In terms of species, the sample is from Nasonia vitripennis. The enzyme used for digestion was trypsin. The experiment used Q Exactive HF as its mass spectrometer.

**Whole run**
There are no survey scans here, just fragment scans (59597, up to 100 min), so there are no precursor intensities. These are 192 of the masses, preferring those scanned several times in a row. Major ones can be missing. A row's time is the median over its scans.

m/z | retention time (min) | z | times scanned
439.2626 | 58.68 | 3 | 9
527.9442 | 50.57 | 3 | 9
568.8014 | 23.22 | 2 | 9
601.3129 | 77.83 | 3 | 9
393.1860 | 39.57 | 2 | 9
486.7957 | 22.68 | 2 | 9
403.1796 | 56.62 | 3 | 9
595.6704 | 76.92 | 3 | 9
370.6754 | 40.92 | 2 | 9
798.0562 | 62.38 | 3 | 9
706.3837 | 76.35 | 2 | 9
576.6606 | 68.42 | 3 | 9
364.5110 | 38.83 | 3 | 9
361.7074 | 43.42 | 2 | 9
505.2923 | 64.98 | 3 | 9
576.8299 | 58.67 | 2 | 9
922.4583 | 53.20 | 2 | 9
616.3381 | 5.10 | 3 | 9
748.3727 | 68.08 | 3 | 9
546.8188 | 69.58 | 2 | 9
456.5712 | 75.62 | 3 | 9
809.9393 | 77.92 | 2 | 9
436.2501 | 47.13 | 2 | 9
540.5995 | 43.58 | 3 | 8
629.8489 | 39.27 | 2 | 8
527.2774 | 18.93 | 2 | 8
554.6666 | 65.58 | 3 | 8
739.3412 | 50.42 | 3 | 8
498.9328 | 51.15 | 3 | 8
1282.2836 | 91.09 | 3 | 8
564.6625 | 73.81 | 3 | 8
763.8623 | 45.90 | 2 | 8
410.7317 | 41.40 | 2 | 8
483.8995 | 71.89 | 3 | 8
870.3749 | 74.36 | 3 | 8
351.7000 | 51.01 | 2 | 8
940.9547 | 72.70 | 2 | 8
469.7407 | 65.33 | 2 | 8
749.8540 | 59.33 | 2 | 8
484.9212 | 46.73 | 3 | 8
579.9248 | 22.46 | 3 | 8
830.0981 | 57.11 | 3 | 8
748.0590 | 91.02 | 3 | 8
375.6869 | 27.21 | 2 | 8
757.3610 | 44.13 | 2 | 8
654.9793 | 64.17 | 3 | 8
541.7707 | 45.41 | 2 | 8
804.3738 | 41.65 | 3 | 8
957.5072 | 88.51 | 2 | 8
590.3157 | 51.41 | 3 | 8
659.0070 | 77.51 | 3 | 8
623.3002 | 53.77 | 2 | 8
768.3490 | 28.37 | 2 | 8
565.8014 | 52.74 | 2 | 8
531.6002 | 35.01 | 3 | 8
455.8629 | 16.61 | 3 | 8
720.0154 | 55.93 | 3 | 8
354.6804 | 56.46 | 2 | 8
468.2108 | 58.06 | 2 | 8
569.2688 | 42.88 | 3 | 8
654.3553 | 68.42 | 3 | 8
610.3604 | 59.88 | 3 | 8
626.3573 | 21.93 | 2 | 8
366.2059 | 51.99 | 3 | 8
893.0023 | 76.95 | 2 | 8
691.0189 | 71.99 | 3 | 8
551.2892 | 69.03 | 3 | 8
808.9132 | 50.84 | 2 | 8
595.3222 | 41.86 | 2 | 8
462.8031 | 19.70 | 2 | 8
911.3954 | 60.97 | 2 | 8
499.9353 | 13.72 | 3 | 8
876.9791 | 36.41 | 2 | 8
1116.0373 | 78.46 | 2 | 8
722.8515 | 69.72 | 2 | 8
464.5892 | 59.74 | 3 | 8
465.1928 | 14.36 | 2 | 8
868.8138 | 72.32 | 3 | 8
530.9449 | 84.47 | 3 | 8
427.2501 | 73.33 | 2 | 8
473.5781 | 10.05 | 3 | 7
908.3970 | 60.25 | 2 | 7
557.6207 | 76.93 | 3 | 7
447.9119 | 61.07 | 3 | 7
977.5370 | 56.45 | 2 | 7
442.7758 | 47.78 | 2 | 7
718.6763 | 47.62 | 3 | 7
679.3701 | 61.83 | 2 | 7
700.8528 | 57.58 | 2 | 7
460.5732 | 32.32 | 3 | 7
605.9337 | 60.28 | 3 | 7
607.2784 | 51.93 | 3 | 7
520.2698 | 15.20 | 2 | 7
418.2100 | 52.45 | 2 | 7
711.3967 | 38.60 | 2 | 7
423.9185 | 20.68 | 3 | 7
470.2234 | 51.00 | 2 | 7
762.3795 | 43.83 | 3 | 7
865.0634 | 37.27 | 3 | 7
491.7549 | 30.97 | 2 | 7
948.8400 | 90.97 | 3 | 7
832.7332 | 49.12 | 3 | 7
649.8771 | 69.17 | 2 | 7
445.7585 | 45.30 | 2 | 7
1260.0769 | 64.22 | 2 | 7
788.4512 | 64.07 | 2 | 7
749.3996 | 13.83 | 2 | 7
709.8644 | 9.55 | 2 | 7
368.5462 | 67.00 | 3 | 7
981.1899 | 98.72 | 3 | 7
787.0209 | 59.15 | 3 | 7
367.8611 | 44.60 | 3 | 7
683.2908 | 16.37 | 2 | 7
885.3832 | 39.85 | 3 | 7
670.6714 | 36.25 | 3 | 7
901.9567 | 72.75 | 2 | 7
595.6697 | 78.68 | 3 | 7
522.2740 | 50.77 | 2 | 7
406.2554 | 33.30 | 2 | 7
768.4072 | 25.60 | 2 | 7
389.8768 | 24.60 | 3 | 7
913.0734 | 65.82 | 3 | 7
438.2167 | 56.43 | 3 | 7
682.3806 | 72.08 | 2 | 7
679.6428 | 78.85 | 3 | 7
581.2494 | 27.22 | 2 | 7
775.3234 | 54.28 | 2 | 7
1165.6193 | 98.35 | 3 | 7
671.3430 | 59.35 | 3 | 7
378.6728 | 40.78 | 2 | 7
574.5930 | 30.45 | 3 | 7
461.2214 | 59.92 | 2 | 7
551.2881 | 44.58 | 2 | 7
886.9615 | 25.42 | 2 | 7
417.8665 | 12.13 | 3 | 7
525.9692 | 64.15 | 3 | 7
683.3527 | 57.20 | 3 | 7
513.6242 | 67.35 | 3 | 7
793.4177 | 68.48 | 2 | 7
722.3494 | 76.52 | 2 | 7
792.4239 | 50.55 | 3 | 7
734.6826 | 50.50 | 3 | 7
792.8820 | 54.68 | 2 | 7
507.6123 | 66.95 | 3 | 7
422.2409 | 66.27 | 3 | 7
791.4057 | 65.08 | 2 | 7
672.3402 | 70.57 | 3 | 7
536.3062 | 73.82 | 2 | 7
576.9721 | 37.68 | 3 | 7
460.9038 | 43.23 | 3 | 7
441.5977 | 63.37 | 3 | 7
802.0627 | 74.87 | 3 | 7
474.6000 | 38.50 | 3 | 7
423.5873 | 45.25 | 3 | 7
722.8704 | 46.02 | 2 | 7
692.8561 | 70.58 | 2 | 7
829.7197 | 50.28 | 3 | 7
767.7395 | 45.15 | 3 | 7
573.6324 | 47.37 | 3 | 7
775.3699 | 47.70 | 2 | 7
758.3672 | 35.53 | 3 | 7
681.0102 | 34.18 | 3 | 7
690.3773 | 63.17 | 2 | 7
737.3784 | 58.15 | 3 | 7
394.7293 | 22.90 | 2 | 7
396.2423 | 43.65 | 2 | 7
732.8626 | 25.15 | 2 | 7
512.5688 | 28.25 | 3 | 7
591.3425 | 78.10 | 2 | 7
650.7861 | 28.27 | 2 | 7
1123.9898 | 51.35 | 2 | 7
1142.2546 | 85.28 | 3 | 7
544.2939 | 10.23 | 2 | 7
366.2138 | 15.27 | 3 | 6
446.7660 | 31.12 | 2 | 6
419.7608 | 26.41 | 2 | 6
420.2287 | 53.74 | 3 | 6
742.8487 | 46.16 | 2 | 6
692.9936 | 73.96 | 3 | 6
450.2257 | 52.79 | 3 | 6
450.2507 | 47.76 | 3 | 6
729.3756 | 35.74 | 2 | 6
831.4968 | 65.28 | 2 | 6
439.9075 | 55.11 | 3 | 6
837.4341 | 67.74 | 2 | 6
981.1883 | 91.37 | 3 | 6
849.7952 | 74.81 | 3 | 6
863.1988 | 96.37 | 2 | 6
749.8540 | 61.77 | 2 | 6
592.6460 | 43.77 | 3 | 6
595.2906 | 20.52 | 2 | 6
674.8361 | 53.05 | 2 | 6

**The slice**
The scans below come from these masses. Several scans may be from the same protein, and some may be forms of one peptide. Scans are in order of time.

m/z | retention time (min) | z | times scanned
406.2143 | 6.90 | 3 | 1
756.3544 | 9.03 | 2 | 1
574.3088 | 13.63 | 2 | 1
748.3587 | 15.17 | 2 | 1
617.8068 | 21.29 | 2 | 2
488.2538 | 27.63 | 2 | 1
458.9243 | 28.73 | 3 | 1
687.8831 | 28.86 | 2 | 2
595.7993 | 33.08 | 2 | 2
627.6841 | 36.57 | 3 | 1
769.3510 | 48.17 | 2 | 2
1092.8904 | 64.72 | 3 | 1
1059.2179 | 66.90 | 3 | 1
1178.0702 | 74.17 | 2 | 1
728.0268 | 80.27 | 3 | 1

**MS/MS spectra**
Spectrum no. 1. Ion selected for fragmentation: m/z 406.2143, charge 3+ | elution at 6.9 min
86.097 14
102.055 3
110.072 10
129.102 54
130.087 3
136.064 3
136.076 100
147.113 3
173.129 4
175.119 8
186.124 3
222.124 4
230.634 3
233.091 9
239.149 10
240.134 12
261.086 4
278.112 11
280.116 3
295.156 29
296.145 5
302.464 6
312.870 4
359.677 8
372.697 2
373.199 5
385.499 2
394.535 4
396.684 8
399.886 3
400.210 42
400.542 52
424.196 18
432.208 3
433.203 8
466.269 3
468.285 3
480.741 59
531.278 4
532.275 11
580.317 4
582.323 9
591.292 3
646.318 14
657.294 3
Potential peptides:
1. QKLEEERER [confident]
Interpreted peaks: 480.74 (y7(2+)), 400.54 (parent-NH3(3+)), 400.21 (parent-H2O(3+)), 295.16 (y4(2+)), 424.20 (y6(2+)), 86.10 (imm L/I), 240.13 (b2-NH3), 239.15 (b2-H2O), 175.12 (y1), 359.68 (y5(2+)), 222.12 (y3-NH3(2+)), 230.63 (y3(2+)), 102.06 (imm E)

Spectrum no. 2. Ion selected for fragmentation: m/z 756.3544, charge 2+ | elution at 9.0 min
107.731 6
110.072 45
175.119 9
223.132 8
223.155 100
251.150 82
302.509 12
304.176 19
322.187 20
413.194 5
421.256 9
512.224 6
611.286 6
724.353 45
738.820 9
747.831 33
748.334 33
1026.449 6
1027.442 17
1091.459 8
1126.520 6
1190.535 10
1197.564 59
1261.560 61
Potential peptides:
1. HIAVTNM(ox)NEHSSR [probable]
Interpreted peaks: 223.16 (a2), 251.15 (b2), 1261.56 (y11), 1197.56 (y11-CH4SO), 110.07 (imm H), 724.35 (parent-CH4SO(2+)), 322.19 (b3), 304.18 (b3-H2O), 175.12 (y1), 421.26 (b4), 1091.46 (y9), 1126.52 (y10-CH4SO)

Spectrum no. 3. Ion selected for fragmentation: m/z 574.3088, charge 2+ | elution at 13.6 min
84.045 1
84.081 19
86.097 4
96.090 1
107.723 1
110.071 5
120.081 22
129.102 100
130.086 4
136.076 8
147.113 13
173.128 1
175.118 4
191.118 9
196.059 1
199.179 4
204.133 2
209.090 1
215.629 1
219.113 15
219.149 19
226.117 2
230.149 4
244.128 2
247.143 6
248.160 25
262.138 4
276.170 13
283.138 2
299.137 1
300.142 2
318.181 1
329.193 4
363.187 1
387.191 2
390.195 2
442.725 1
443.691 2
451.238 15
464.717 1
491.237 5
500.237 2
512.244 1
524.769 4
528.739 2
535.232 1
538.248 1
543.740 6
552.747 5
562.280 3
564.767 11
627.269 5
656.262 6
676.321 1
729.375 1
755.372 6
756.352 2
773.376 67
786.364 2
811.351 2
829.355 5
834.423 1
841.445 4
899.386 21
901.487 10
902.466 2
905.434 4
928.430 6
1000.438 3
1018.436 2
Potential peptides:
1. VFKPNATQDK [confident]
Interpreted peaks: 129.10 (y1-H2O), 773.38 (y7), 120.08 (imm F), 219.15 (a2), 84.08 (imm K-NH3), 451.24 (y8(2+)), 147.11 (y1), 755.37 (y7-H2O), 247.14 (b2), 627.27 (internal PNATQD), 491.24 (y4), 524.77 (y9(2+)), 130.09 (y1-NH3), 329.19 (b6(2+)), 262.14 (y2), 562.28 (y5), 756.35 (y7-NH3), 244.13 (y2-H2O), 387.19 (y7(2+)), 390.20 (y3), 283.14 (internal PNA), 442.73 (y8-NH3(2+)), 676.32 (y6), 512.24 (internal PNATQ), 84.05 (imm Q-NH3)

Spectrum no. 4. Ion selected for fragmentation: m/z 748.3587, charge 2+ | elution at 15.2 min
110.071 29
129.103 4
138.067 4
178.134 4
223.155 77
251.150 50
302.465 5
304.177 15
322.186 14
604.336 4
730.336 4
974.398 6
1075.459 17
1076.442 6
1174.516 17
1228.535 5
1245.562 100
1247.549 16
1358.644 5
Compared with scan 2, this peptide measures about 15.99 Da lighter. Shared peaks include scan 2's b2 and b3. Shifted by that mass: that scan's y9 to 1075.46, y11 to 1245.56.
Potential peptides:
1. HIAVTNMNEHSSR [probable]
Interpreted peaks: 1245.56 (y11), 223.16 (a2), 251.15 (b2), 110.07 (imm H), 1075.46 (y9), 1174.52 (y10), 304.18 (b3-H2O), 322.19 (b3), 974.40 (y8), 1358.64 (y12), 1228.54 (y11-NH3)

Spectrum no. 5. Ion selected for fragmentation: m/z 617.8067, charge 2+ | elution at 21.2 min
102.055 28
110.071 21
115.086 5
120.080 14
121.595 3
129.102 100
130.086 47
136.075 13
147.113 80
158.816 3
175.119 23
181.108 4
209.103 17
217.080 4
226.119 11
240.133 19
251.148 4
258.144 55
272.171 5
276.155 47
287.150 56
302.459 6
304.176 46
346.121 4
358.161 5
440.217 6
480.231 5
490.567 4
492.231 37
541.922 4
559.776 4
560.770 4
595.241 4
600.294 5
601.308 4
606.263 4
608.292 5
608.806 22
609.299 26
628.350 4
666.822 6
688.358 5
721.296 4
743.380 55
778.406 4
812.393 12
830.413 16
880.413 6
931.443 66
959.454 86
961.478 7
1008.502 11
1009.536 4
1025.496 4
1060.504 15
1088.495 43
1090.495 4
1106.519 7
Potential peptides:
1. FRPLNDSEEK [confident]
Interpreted peaks: 129.10 (y1-H2O), 959.45 (b8), 147.11 (y1), 287.15 (b2-NH3), 743.38 (b6), 258.14 (y2-H2O), 130.09 (y1-NH3), 276.16 (y2), 304.18 (b2), 1088.50 (b9), 492.23 (y4), 102.06 (imm E), 830.41 (b7), 1060.50 (a9), 120.08 (imm F), 480.23 (b8(2+)), 628.35 (b5), 721.30 (y6), 346.12 (internal SEE), 217.08 (internal SE)

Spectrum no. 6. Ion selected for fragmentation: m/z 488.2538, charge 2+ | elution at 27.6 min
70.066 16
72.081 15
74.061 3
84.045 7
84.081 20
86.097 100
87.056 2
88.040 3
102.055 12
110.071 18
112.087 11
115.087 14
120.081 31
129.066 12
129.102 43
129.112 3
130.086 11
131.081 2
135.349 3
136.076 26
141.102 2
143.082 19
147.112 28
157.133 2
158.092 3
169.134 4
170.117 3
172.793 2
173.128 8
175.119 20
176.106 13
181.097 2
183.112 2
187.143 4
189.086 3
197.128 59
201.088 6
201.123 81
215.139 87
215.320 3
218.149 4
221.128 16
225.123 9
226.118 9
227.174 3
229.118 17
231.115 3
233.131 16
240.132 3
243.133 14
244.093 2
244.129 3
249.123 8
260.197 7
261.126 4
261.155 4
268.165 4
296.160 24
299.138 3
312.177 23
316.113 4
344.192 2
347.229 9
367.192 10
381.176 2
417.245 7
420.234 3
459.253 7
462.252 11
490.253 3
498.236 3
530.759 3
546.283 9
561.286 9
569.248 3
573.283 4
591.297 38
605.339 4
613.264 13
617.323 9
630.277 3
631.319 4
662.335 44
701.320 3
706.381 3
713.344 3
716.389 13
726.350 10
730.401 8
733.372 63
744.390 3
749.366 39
Potential peptides:
1. EIAAEDSIK [confident]
Interpreted peaks: 86.10 (imm L/I), 215.14 (a2), 733.37 (y7), 662.34 (y6), 129.10 (y1-H2O), 591.30 (y5), 147.11 (y1), 296.16 (b3-H2O), 84.08 (imm K-NH3), 243.13 (b2), 102.06 (a1), 462.25 (y4), 130.09 (y1-NH3), 367.19 (y7(2+)), 225.12 (b2-H2O), 347.23 (y3), 84.05 (imm E-H2O), 260.20 (y2), 573.28 (y5-H2O), 316.11 (internal AED), 88.04 (imm D)

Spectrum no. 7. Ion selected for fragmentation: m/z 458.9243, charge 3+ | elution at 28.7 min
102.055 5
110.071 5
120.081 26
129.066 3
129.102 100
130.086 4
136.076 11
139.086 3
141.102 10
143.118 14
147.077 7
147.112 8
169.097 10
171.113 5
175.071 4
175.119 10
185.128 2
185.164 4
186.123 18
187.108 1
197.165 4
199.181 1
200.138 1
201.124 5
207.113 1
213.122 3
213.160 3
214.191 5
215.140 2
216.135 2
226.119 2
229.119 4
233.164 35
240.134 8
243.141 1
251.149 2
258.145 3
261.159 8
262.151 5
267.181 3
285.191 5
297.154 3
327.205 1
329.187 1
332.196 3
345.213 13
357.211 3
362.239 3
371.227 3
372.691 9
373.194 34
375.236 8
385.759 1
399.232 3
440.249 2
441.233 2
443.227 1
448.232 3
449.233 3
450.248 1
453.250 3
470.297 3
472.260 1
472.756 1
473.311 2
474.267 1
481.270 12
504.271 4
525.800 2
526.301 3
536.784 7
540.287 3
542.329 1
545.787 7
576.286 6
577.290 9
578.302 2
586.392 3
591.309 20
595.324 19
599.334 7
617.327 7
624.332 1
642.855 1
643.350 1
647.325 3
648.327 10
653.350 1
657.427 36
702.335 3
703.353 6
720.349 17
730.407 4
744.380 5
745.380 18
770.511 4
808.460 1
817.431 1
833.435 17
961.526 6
Potential peptides:
1. GKVEKLESELSR [confident]
Interpreted peaks: 591.31 (y5), 595.32 (y10(2+)), 186.12 (b2), 833.44 (y7), 720.35 (y6), 481.27 (y8(2+)), 169.10 (b2-NH3), 175.12 (y1), 375.24 (y3), 545.79 (y9(2+)), 536.78 (y9-H2O(2+)), 961.53 (y8), 102.06 (imm E), 262.15 (y2), 285.19 (b3), 504.27 (y4), 453.25 (parent-NH3(3+)), 470.30 (internal VEKL), 267.18 (b3-H2O), 702.34 (y6-H2O), 371.23 (internal EKL), 357.21 (internal KVE), 472.76 (y8-NH3(2+)), 472.26 (y8-H2O(2+)), 542.33 (b5)

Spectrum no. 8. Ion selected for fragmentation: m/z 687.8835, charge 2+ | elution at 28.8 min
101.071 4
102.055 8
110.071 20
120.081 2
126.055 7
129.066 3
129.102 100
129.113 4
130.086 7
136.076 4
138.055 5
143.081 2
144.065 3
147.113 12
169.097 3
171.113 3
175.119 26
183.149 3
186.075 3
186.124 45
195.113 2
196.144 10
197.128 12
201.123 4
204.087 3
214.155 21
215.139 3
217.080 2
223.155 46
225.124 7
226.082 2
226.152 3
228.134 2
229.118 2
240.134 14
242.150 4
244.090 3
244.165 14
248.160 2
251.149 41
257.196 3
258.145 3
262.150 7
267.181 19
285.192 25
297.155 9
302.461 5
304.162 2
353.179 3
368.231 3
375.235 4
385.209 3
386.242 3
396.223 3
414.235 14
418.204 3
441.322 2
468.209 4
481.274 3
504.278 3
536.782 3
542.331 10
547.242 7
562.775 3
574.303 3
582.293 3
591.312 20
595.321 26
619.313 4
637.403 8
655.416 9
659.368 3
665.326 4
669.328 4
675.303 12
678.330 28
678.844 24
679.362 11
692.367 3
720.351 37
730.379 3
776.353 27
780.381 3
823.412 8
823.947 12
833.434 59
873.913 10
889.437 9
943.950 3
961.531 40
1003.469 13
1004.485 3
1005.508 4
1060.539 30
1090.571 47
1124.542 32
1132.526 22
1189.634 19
The same neutral mass as scan 7, at another charge and at about the same time. The peaks in common include that scan's y3, y4, y5, y6, y7, y8, y8(2+) and y10(2+).
Potential peptides:
1. GKVEKLESELSR [confident]
Interpreted peaks: 833.43 (y7), 1090.57 (y9), 186.12 (b2), 961.53 (y8), 720.35 (y6), 175.12 (y1), 595.32 (y10(2+)), 285.19 (b3), 591.31 (y5), 1189.63 (y10), 267.18 (b3-H2O), 414.24 (b4), 679.36 (parent-NH3(2+)), 542.33 (b5), 655.42 (b6), 102.06 (imm E), 637.40 (b6-H2O), 262.15 (y2), 375.24 (y3), 129.11 (imm R), 169.10 (b2-NH3), 396.22 (b4-H2O), 504.28 (y4), 536.78 (y9-H2O(2+)), 659.37 (y11(2+)), 257.20 (a3), 386.24 (a4), 481.27 (y8(2+))
Looks chimeric with: QIENLTQENER, 2+, precursor 687.34. Ions: 242.15 (b2), 304.16 (y2), 418.20 (y3), 675.30 (y5), 776.35 (y6), 889.44 (y7), 1132.53 (y9)

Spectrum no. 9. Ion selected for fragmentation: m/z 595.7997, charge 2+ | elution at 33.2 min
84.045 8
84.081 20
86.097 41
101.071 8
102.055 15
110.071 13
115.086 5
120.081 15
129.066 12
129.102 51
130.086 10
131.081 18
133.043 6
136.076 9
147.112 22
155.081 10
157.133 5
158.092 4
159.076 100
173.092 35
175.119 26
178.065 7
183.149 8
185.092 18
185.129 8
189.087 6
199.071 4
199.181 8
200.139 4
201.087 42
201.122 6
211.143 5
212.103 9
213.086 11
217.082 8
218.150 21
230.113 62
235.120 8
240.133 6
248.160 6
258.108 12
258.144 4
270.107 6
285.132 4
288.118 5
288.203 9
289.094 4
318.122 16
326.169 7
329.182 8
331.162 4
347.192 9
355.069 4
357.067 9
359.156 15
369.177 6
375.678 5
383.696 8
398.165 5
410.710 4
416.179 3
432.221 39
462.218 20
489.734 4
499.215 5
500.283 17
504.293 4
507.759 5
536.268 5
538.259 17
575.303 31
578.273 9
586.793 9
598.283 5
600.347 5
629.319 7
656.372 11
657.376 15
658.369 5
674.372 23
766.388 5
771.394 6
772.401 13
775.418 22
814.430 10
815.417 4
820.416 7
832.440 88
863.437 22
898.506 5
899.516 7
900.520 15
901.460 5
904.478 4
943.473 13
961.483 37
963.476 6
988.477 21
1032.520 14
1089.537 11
Potential peptides:
1. TGAEGTVLDEAK [confident]
Interpreted peaks: 159.08 (b2), 832.44 (y8), 230.11 (b3), 129.10 (y1-H2O), 201.09 (internal AE), 86.10 (imm L/I), 961.48 (y9), 173.09 (internal AE-CO), 575.30 (y5), 674.37 (y6), 147.11 (y1), 775.42 (y7), 218.15 (y2), 462.22 (y4), 84.08 (imm K-NH3), 131.08 (a2), 102.06 (imm E), 359.16 (b4), 1032.52 (y10), 943.47 (y9-H2O), 129.07 (internal GA), 258.11 (internal GAE), 1089.54 (y11), 130.09 (y1-NH3), 814.43 (y8-H2O), 347.19 (y3), 586.79 (parent-H2O(2+)), 212.10 (b3-H2O), 84.05 (imm E-H2O), 329.18 (y3-H2O), 101.07 (internal GA-CO), 201.12 (y2-NH3), 240.13 (internal GTV-H2O), 270.11 (internal EGT-H2O), 507.76 (y10-H2O(2+)), 288.12 (internal EGT), 536.27 (y11-H2O(2+)), 499.22 (b6-H2O), 598.28 (b7-H2O), 398.17 (b5-H2O), 331.16 (a4), 815.42 (y8-NH3), 258.14 (internal GTV), 200.14 (y2-H2O), 416.18 (b5)

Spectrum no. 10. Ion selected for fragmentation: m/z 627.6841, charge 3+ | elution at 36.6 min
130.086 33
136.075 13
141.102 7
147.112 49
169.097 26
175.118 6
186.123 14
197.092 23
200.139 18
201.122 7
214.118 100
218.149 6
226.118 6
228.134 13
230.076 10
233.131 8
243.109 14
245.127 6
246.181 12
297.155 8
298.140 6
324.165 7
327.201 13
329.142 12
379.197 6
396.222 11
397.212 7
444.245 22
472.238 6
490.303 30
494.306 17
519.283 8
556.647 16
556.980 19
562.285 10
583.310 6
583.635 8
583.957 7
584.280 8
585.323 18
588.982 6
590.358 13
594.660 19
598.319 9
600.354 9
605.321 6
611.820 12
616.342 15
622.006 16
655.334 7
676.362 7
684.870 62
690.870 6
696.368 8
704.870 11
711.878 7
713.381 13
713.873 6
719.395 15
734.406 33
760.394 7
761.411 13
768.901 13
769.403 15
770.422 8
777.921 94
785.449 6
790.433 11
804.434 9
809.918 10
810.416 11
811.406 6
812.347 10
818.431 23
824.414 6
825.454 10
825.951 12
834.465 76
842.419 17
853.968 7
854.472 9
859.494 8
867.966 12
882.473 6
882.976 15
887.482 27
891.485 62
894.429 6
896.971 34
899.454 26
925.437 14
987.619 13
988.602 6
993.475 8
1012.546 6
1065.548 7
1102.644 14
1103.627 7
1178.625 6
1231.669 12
Potential peptides:
1. VNLSVHEDKNRVPFVK [confident]
Interpreted peaks: 214.12 (b2), 777.92 (y13(2+)), 834.47 (y14(2+)), 684.87 (y11(2+)), 891.49 (y15(2+)), 147.11 (y1), 130.09 (y1-NH3), 734.41 (y12(2+)), 490.30 (y4), 818.43 (b14(2+)), 197.09 (b2-NH3), 594.66 (y15(3+)), 556.98 (y14(3+) M+1), 200.14 (internal NL-CO), 494.31 (y8(2+)), 622.01 (parent-NH3(3+)), 556.65 (y14(3+)), 769.40 (y13-NH3(2+)), 882.98 (y15-NH3(2+)), 616.34 (y10(2+)), 186.12 (a2), 1102.64 (y9), 228.13 (internal NL), 327.20 (b3), 246.18 (y2), 867.97 (b15(2+)), 1231.67 (y10), 825.95 (y14-NH3(2+)), 810.42 (b14-NH3(2+) M+1), 396.22 (b4-H2O), 825.45 (y14-H2O(2+)), 809.92 (b14-NH3(2+)), 696.37 (b12(2+)), 676.36 (y11-NH3(2+)), 324.17 (internal SVH), 397.21 (b4-NH3), 201.12 (internal LS), 882.47 (y15-H2O(2+)), 245.13 (internal PF), 894.43 (b8)

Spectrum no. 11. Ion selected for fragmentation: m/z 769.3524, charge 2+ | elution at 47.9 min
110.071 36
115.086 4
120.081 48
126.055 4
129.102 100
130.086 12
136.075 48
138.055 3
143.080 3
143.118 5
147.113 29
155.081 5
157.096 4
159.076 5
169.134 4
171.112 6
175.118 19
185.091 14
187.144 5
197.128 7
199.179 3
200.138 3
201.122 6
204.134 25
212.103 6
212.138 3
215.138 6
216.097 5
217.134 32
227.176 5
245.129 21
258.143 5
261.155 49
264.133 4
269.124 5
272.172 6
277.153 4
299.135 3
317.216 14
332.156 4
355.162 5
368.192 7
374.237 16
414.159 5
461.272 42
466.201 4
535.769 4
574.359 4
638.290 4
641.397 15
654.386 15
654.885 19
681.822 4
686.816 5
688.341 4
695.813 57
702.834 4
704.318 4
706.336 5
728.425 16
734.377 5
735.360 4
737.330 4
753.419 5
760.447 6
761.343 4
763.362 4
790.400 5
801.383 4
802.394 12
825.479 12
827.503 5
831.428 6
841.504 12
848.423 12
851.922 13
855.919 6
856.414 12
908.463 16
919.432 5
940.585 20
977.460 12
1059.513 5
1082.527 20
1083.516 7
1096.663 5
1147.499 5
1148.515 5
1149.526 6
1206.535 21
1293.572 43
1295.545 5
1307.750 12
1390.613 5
Potential peptides:
1. FPSGGDENC(cam)ISIGGK [confident]
Interpreted peaks: 129.10 (y1-H2O), 695.81 (y14(2+)), 261.16 (y3), 120.08 (imm F), 1293.57 (y13), 461.27 (y5), 217.13 (a2), 147.11 (y1), 204.13 (y2), 245.13 (b2), 1206.54 (y12), 374.24 (y4), 848.42 (y8), 130.09 (y1-NH3), 977.46 (y9), 1149.53 (y11), 734.38 (y7), 686.82 (y14-H2O(2+)), 1390.61 (y14), 414.16 (internal PSGGD), 258.14 (internal SIG), 332.16 (b3), 574.36 (y6), 638.29 (y13-H2O(2+)), 299.14 (internal PSGG)

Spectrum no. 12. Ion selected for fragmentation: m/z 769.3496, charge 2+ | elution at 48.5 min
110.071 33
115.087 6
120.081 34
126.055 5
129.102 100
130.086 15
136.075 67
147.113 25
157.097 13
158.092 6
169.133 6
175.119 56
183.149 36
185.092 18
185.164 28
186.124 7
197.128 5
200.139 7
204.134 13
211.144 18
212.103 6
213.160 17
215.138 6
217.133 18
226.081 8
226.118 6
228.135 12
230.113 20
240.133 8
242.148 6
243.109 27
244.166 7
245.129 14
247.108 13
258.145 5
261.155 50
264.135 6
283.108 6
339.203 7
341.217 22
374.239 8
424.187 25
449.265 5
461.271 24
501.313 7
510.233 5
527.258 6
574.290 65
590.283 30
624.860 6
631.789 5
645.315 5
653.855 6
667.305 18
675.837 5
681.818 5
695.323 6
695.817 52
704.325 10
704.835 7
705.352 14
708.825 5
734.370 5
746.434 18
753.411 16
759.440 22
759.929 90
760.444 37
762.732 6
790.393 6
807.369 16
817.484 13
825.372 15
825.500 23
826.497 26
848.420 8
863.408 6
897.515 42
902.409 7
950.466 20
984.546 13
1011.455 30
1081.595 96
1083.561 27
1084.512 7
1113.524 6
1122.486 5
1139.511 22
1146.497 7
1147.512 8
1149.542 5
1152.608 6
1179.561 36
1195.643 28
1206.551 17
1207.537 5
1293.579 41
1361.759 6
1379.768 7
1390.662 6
The same precursor as scan 11. Shared peaks include that scan's y2, y3, y4, y5, y8, y12, y13 and y14(2+).
Potential peptides:
1. FPSGGDENC(cam)ISIGGK [confident]
Interpreted peaks: 129.10 (y1-H2O), 695.82 (y14(2+)), 261.16 (y3), 1293.58 (y13), 120.08 (imm F), 147.11 (y1), 461.27 (y5), 217.13 (a2), 1206.55 (y12), 130.09 (y1-NH3), 245.13 (b2), 204.13 (y2), 848.42 (y8), 374.24 (y4), 186.12 (y2-H2O)

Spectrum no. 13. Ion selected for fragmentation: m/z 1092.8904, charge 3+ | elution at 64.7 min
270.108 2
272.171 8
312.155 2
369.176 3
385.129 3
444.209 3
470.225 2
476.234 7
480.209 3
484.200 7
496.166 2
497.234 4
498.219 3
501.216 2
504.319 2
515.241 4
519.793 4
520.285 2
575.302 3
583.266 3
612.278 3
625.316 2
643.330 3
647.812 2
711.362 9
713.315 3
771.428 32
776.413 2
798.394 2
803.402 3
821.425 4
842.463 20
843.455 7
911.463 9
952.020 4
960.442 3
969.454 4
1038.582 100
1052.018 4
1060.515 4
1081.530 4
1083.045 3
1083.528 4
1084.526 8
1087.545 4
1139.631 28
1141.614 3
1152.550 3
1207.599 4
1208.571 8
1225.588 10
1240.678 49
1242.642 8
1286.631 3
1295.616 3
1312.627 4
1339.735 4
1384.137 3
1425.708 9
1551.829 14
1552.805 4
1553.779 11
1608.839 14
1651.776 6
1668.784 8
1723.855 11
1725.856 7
Potential peptides:
1. QGETVKPEEQVSLQDGPDVTTPVAPVVEEAK [confident]
Interpreted peaks: 1038.58 (y10), 1240.68 (y12), 771.43 (y7), 1139.63 (y11), 842.46 (y8), 1608.84 (y16), 1551.83 (y15), 1553.78 (b14), 1723.86 (y17), 1225.59 (b11), 1425.71 (b13), 1668.78 (b15), 1208.57 (b11-NH3), 484.20 (internal PEEQ), 476.23 (y4), 1725.86 (b16), 1651.78 (b15-NH3), 497.23 (b5-H2O), 969.45 (b18(2+)), 519.79 (y10(2+)), 1060.52 (b20-H2O(2+)), 1207.60 (b11-H2O), 515.24 (b5), 1339.74 (y13), 1312.63 (b12), 1295.62 (b12-NH3), 575.30 (y5), 643.33 (b6), 498.22 (b5-NH3), 444.21 (internal EQVS), 960.44 (b18-H2O(2+)), 583.27 (internal PEEQV), 369.18 (internal GPDV), 312.16 (internal PDV), 625.32 (internal PVVEEA), 776.41 (y15(2+)), 647.81 (b12-H2O(2+)), 270.11 (internal DGP)

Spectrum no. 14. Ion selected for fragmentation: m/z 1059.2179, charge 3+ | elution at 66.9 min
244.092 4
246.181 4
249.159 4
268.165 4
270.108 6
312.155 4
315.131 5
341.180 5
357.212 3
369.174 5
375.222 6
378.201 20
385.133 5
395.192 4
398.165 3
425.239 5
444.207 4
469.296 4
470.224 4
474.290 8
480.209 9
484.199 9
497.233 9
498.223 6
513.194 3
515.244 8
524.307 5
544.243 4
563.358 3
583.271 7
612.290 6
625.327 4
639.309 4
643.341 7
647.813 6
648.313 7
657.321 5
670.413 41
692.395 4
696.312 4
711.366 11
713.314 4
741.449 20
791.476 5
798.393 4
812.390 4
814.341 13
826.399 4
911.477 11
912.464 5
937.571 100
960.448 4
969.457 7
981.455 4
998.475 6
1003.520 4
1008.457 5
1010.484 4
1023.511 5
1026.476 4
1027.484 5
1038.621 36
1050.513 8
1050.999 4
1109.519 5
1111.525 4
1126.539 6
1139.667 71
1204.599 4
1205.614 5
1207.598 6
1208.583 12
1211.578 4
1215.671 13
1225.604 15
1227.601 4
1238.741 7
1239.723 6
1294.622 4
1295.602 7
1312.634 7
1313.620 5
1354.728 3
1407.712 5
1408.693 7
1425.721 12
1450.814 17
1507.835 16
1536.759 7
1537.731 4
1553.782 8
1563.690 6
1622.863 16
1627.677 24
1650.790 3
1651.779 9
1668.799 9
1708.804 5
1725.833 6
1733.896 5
Potential peptides:
1. QGETVKPEEQVSLQDGPDVTTPVAPVVEVK [confident]
Interpreted peaks: 937.57 (y9), 1139.67 (y11), 670.41 (y6), 1038.62 (y10), 741.45 (y7), 1450.81 (y14), 1507.84 (y15), 1622.86 (y16), 1225.60 (b11), 1425.72 (b13), 1208.58 (b11-NH3), 1651.78 (b15-NH3), 1668.80 (b15), 497.23 (b5-H2O), 1553.78 (b14), 515.24 (b5), 474.29 (y4), 1238.74 (y12), 1408.69 (b13-NH3), 583.27 (internal PEEQV), 1312.63 (b12), 1295.60 (b12-NH3), 969.46 (b18(2+)), 643.34 (b6), 1536.76 (b14-NH3), 648.31 (b12-NH3(2+)), 1725.83 (b16), 1126.54 (b10), 375.22 (y3), 647.81 (b12-H2O(2+)), 270.11 (internal DGP), 498.22 (b5-NH3), 998.48 (b9), 1207.60 (b11-H2O), 385.13 (internal DGPD), 425.24 (internal PVVE), 1109.52 (b10-NH3), 369.17 (internal GPDV), 1733.90 (y17-NH3), 315.13 (b3), 1708.80 (b16-NH3), 524.31 (internal PVVEV), 1407.71 (b13-H2O), 1111.53 (b21-NH3(2+)), 1010.48 (b19-NH3(2+)), 244.09 (internal QD), 246.18 (y2), 444.21 (internal EQVS), 625.33 (b6-H2O), 1294.62 (b12-H2O), 312.16 (internal PDV), 268.17 (internal PVA), 960.45 (b18-H2O(2+)), 981.46 (b9-NH3), 826.40 (b15-NH3(2+)), 563.36 (internal PVAPVV), 357.21 (y3-H2O), 398.17 (b4-H2O), 1650.79 (b15-H2O)

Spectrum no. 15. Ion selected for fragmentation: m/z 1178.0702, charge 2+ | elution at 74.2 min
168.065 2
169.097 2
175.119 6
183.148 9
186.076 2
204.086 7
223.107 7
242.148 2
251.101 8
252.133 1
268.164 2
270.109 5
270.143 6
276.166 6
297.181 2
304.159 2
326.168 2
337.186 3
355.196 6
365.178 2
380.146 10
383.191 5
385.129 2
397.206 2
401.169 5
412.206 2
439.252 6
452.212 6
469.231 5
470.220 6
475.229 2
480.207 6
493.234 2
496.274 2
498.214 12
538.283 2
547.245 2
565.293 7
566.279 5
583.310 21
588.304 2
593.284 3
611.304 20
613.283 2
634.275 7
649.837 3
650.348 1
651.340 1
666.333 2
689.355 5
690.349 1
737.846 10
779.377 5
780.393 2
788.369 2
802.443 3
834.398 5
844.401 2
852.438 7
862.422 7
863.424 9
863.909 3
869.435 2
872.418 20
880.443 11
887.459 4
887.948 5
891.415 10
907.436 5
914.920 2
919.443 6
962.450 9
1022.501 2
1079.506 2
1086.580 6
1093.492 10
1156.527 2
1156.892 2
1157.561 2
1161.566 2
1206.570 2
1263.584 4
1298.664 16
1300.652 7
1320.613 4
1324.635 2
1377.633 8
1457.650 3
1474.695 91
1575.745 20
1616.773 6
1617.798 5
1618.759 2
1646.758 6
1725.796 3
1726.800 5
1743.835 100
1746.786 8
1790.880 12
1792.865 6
Potential peptides:
1. LDDGPIPATPGGGLMAGSLSNEER as its M+1 isotope [confident]
Interpreted peaks: 1743.84 (y18), 1474.70 (y15), 583.31 (a6), 872.42 (y18(2+)), 611.30 (b6), 1575.75 (y16), 498.21 (b5), 880.44 (b9), 891.42 (y8), 737.85 (y15(2+)), 1093.49 (y10), 863.42 (y18-H2O(2+)), 962.45 (y9), 1377.63 (y14), 852.44 (a9), 634.28 (y5), 862.42 (b9-H2O), 270.14 (internal PAT), 470.22 (a5), 175.12 (y1), 480.21 (b5-H2O), 1646.76 (y17), 834.40 (y7), 779.38 (y16-H2O(2+)), 383.19 (internal DGPI), 401.17 (b4), 1726.80 (y18-NH3), 270.11 (internal DGP), 1320.61 (y13), 1263.58 (y12), 593.28 (b6-H2O), 1725.80 (y18-H2O), 1457.65 (y15-NH3), 863.91 (y18-NH3(2+)), 1206.57 (y11), 169.10 (internal PA), 788.37 (y16(2+)), 304.16 (y2), 268.16 (internal GPI), 547.25 (y4), 690.35 (b7-H2O), 252.13 (internal PAT-H2O)

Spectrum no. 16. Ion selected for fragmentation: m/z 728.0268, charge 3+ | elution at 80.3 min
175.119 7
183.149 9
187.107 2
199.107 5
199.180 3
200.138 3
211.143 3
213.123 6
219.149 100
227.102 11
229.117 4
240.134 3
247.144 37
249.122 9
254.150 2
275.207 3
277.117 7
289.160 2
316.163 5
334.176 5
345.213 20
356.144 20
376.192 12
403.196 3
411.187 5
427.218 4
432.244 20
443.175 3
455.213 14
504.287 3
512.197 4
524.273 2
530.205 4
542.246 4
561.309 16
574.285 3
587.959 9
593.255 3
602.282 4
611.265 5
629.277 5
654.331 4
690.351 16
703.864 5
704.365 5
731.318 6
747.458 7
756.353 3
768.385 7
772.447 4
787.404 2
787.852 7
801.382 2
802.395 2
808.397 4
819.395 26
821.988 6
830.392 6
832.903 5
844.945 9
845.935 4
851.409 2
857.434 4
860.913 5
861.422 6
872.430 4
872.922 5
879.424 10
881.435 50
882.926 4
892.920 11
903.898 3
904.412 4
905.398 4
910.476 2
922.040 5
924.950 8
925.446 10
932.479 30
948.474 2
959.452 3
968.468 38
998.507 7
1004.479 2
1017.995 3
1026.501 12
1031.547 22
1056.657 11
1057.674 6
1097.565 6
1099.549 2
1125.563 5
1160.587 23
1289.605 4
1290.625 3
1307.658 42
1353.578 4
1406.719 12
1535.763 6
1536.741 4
Potential peptides:
1. FVSSPEEVFEVIEEGKSNR [confident]
Interpreted peaks: 219.15 (a2), 881.44 (y15(2+)), 1307.66 (y11), 968.47 (y17(2+)), 247.14 (b2), 932.48 (y8), 819.40 (y7), 1160.59 (y10), 1031.55 (y9), 356.14 (internal PEE), 690.35 (y6), 561.31 (y5), 455.21 (internal PEEV), 1406.72 (y12), 376.19 (y3), 227.10 (internal PE), 925.45 (y16(2+) M+1), 249.12 (internal FE-CO), 924.95 (y16(2+)), 768.39 (y13(2+)), 277.12 (internal FE), 175.12 (y1), 731.32 (internal PEEVFE), 1535.76 (y13), 334.18 (b3), 872.92 (y15-NH3(2+)), 704.37 (y12(2+) M+1), 703.86 (y12(2+)), 316.16 (b3-H2O), 832.90 (y14(2+)), 199.11 (internal PE-CO), 872.43 (y15-H2O(2+)), 229.12 (internal EV), 654.33 (y11(2+)), 602.28 (internal PEEVF), 403.20 (b4-H2O), 443.18 (internal SPEE), 1290.63 (y11-NH3), 959.45 (y17-H2O(2+)), 1018.00 (y18(2+)), 504.29 (y4), 289.16 (y2), 187.11 (internal VS), 1004.48 (b18(2+)), 801.38 (y7-H2O)

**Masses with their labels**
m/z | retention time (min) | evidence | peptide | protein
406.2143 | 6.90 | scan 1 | QKLEEERER | Kinesin-like protein (A0A7M7TDY1)
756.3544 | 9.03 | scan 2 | HIAVTNM(ox)NEHSSR | Kinesin-like protein (A0A7M7TDY1)
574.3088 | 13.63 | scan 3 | VFKPNATQDK | Kinesin-like protein (A0A7M7TDY1)
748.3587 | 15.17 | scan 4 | HIAVTNMNEHSSR | Kinesin-like protein (A0A7M7TDY1)
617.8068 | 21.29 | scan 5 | FRPLNDSEEK | Kinesin-like protein (A0A7M7TDY1)
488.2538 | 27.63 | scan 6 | EIAAEDSIK | Kinesin-like protein (A0A7M7TDY1)
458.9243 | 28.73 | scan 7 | GKVEKLESELSR | Kinesin-like protein (A0A7M7TDY1)
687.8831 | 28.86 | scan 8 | GKVEKLESELSR | Kinesin-like protein (A0A7M7TDY1)
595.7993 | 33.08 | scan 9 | TGAEGTVLDEAK | Kinesin-like protein (A0A7M7TDY1)
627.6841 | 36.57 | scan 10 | VNLSVHEDKNRVPFVK | Kinesin-like protein (A0A7M7TDY1)
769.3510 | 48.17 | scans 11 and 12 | FPSGGDENC(cam)ISIGGK | Kinesin-like protein (A0A7M7TDY1)
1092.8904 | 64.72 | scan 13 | QGETVKPEEQVSLQDGPDVTTPVAPVVEEAK | Kinesin-like protein (A0A7M7TDY1)
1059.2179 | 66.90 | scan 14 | QGETVKPEEQVSLQDGPDVTTPVAPVVEVK | a variant or close relative of Kinesin-like protein (A0A7M7TDY1)
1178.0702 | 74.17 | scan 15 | LDDGPIPATPGGGLMAGSLSNEER as its M+1 isotope | Kinesin-like protein (A0A7M7TDY1)
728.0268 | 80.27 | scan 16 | FVSSPEEVFEVIEEGKSNR | Kinesin-like protein (A0A7M7TDY1)

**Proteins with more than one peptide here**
- Scans 1, 2, 3, 4, 5, 6, 7, 8, 9, 10, 11, 12, 13, 14, 15 and 16: 13 peptides of Kinesin-like protein (A0A7M7TDY1) or of its close relatives.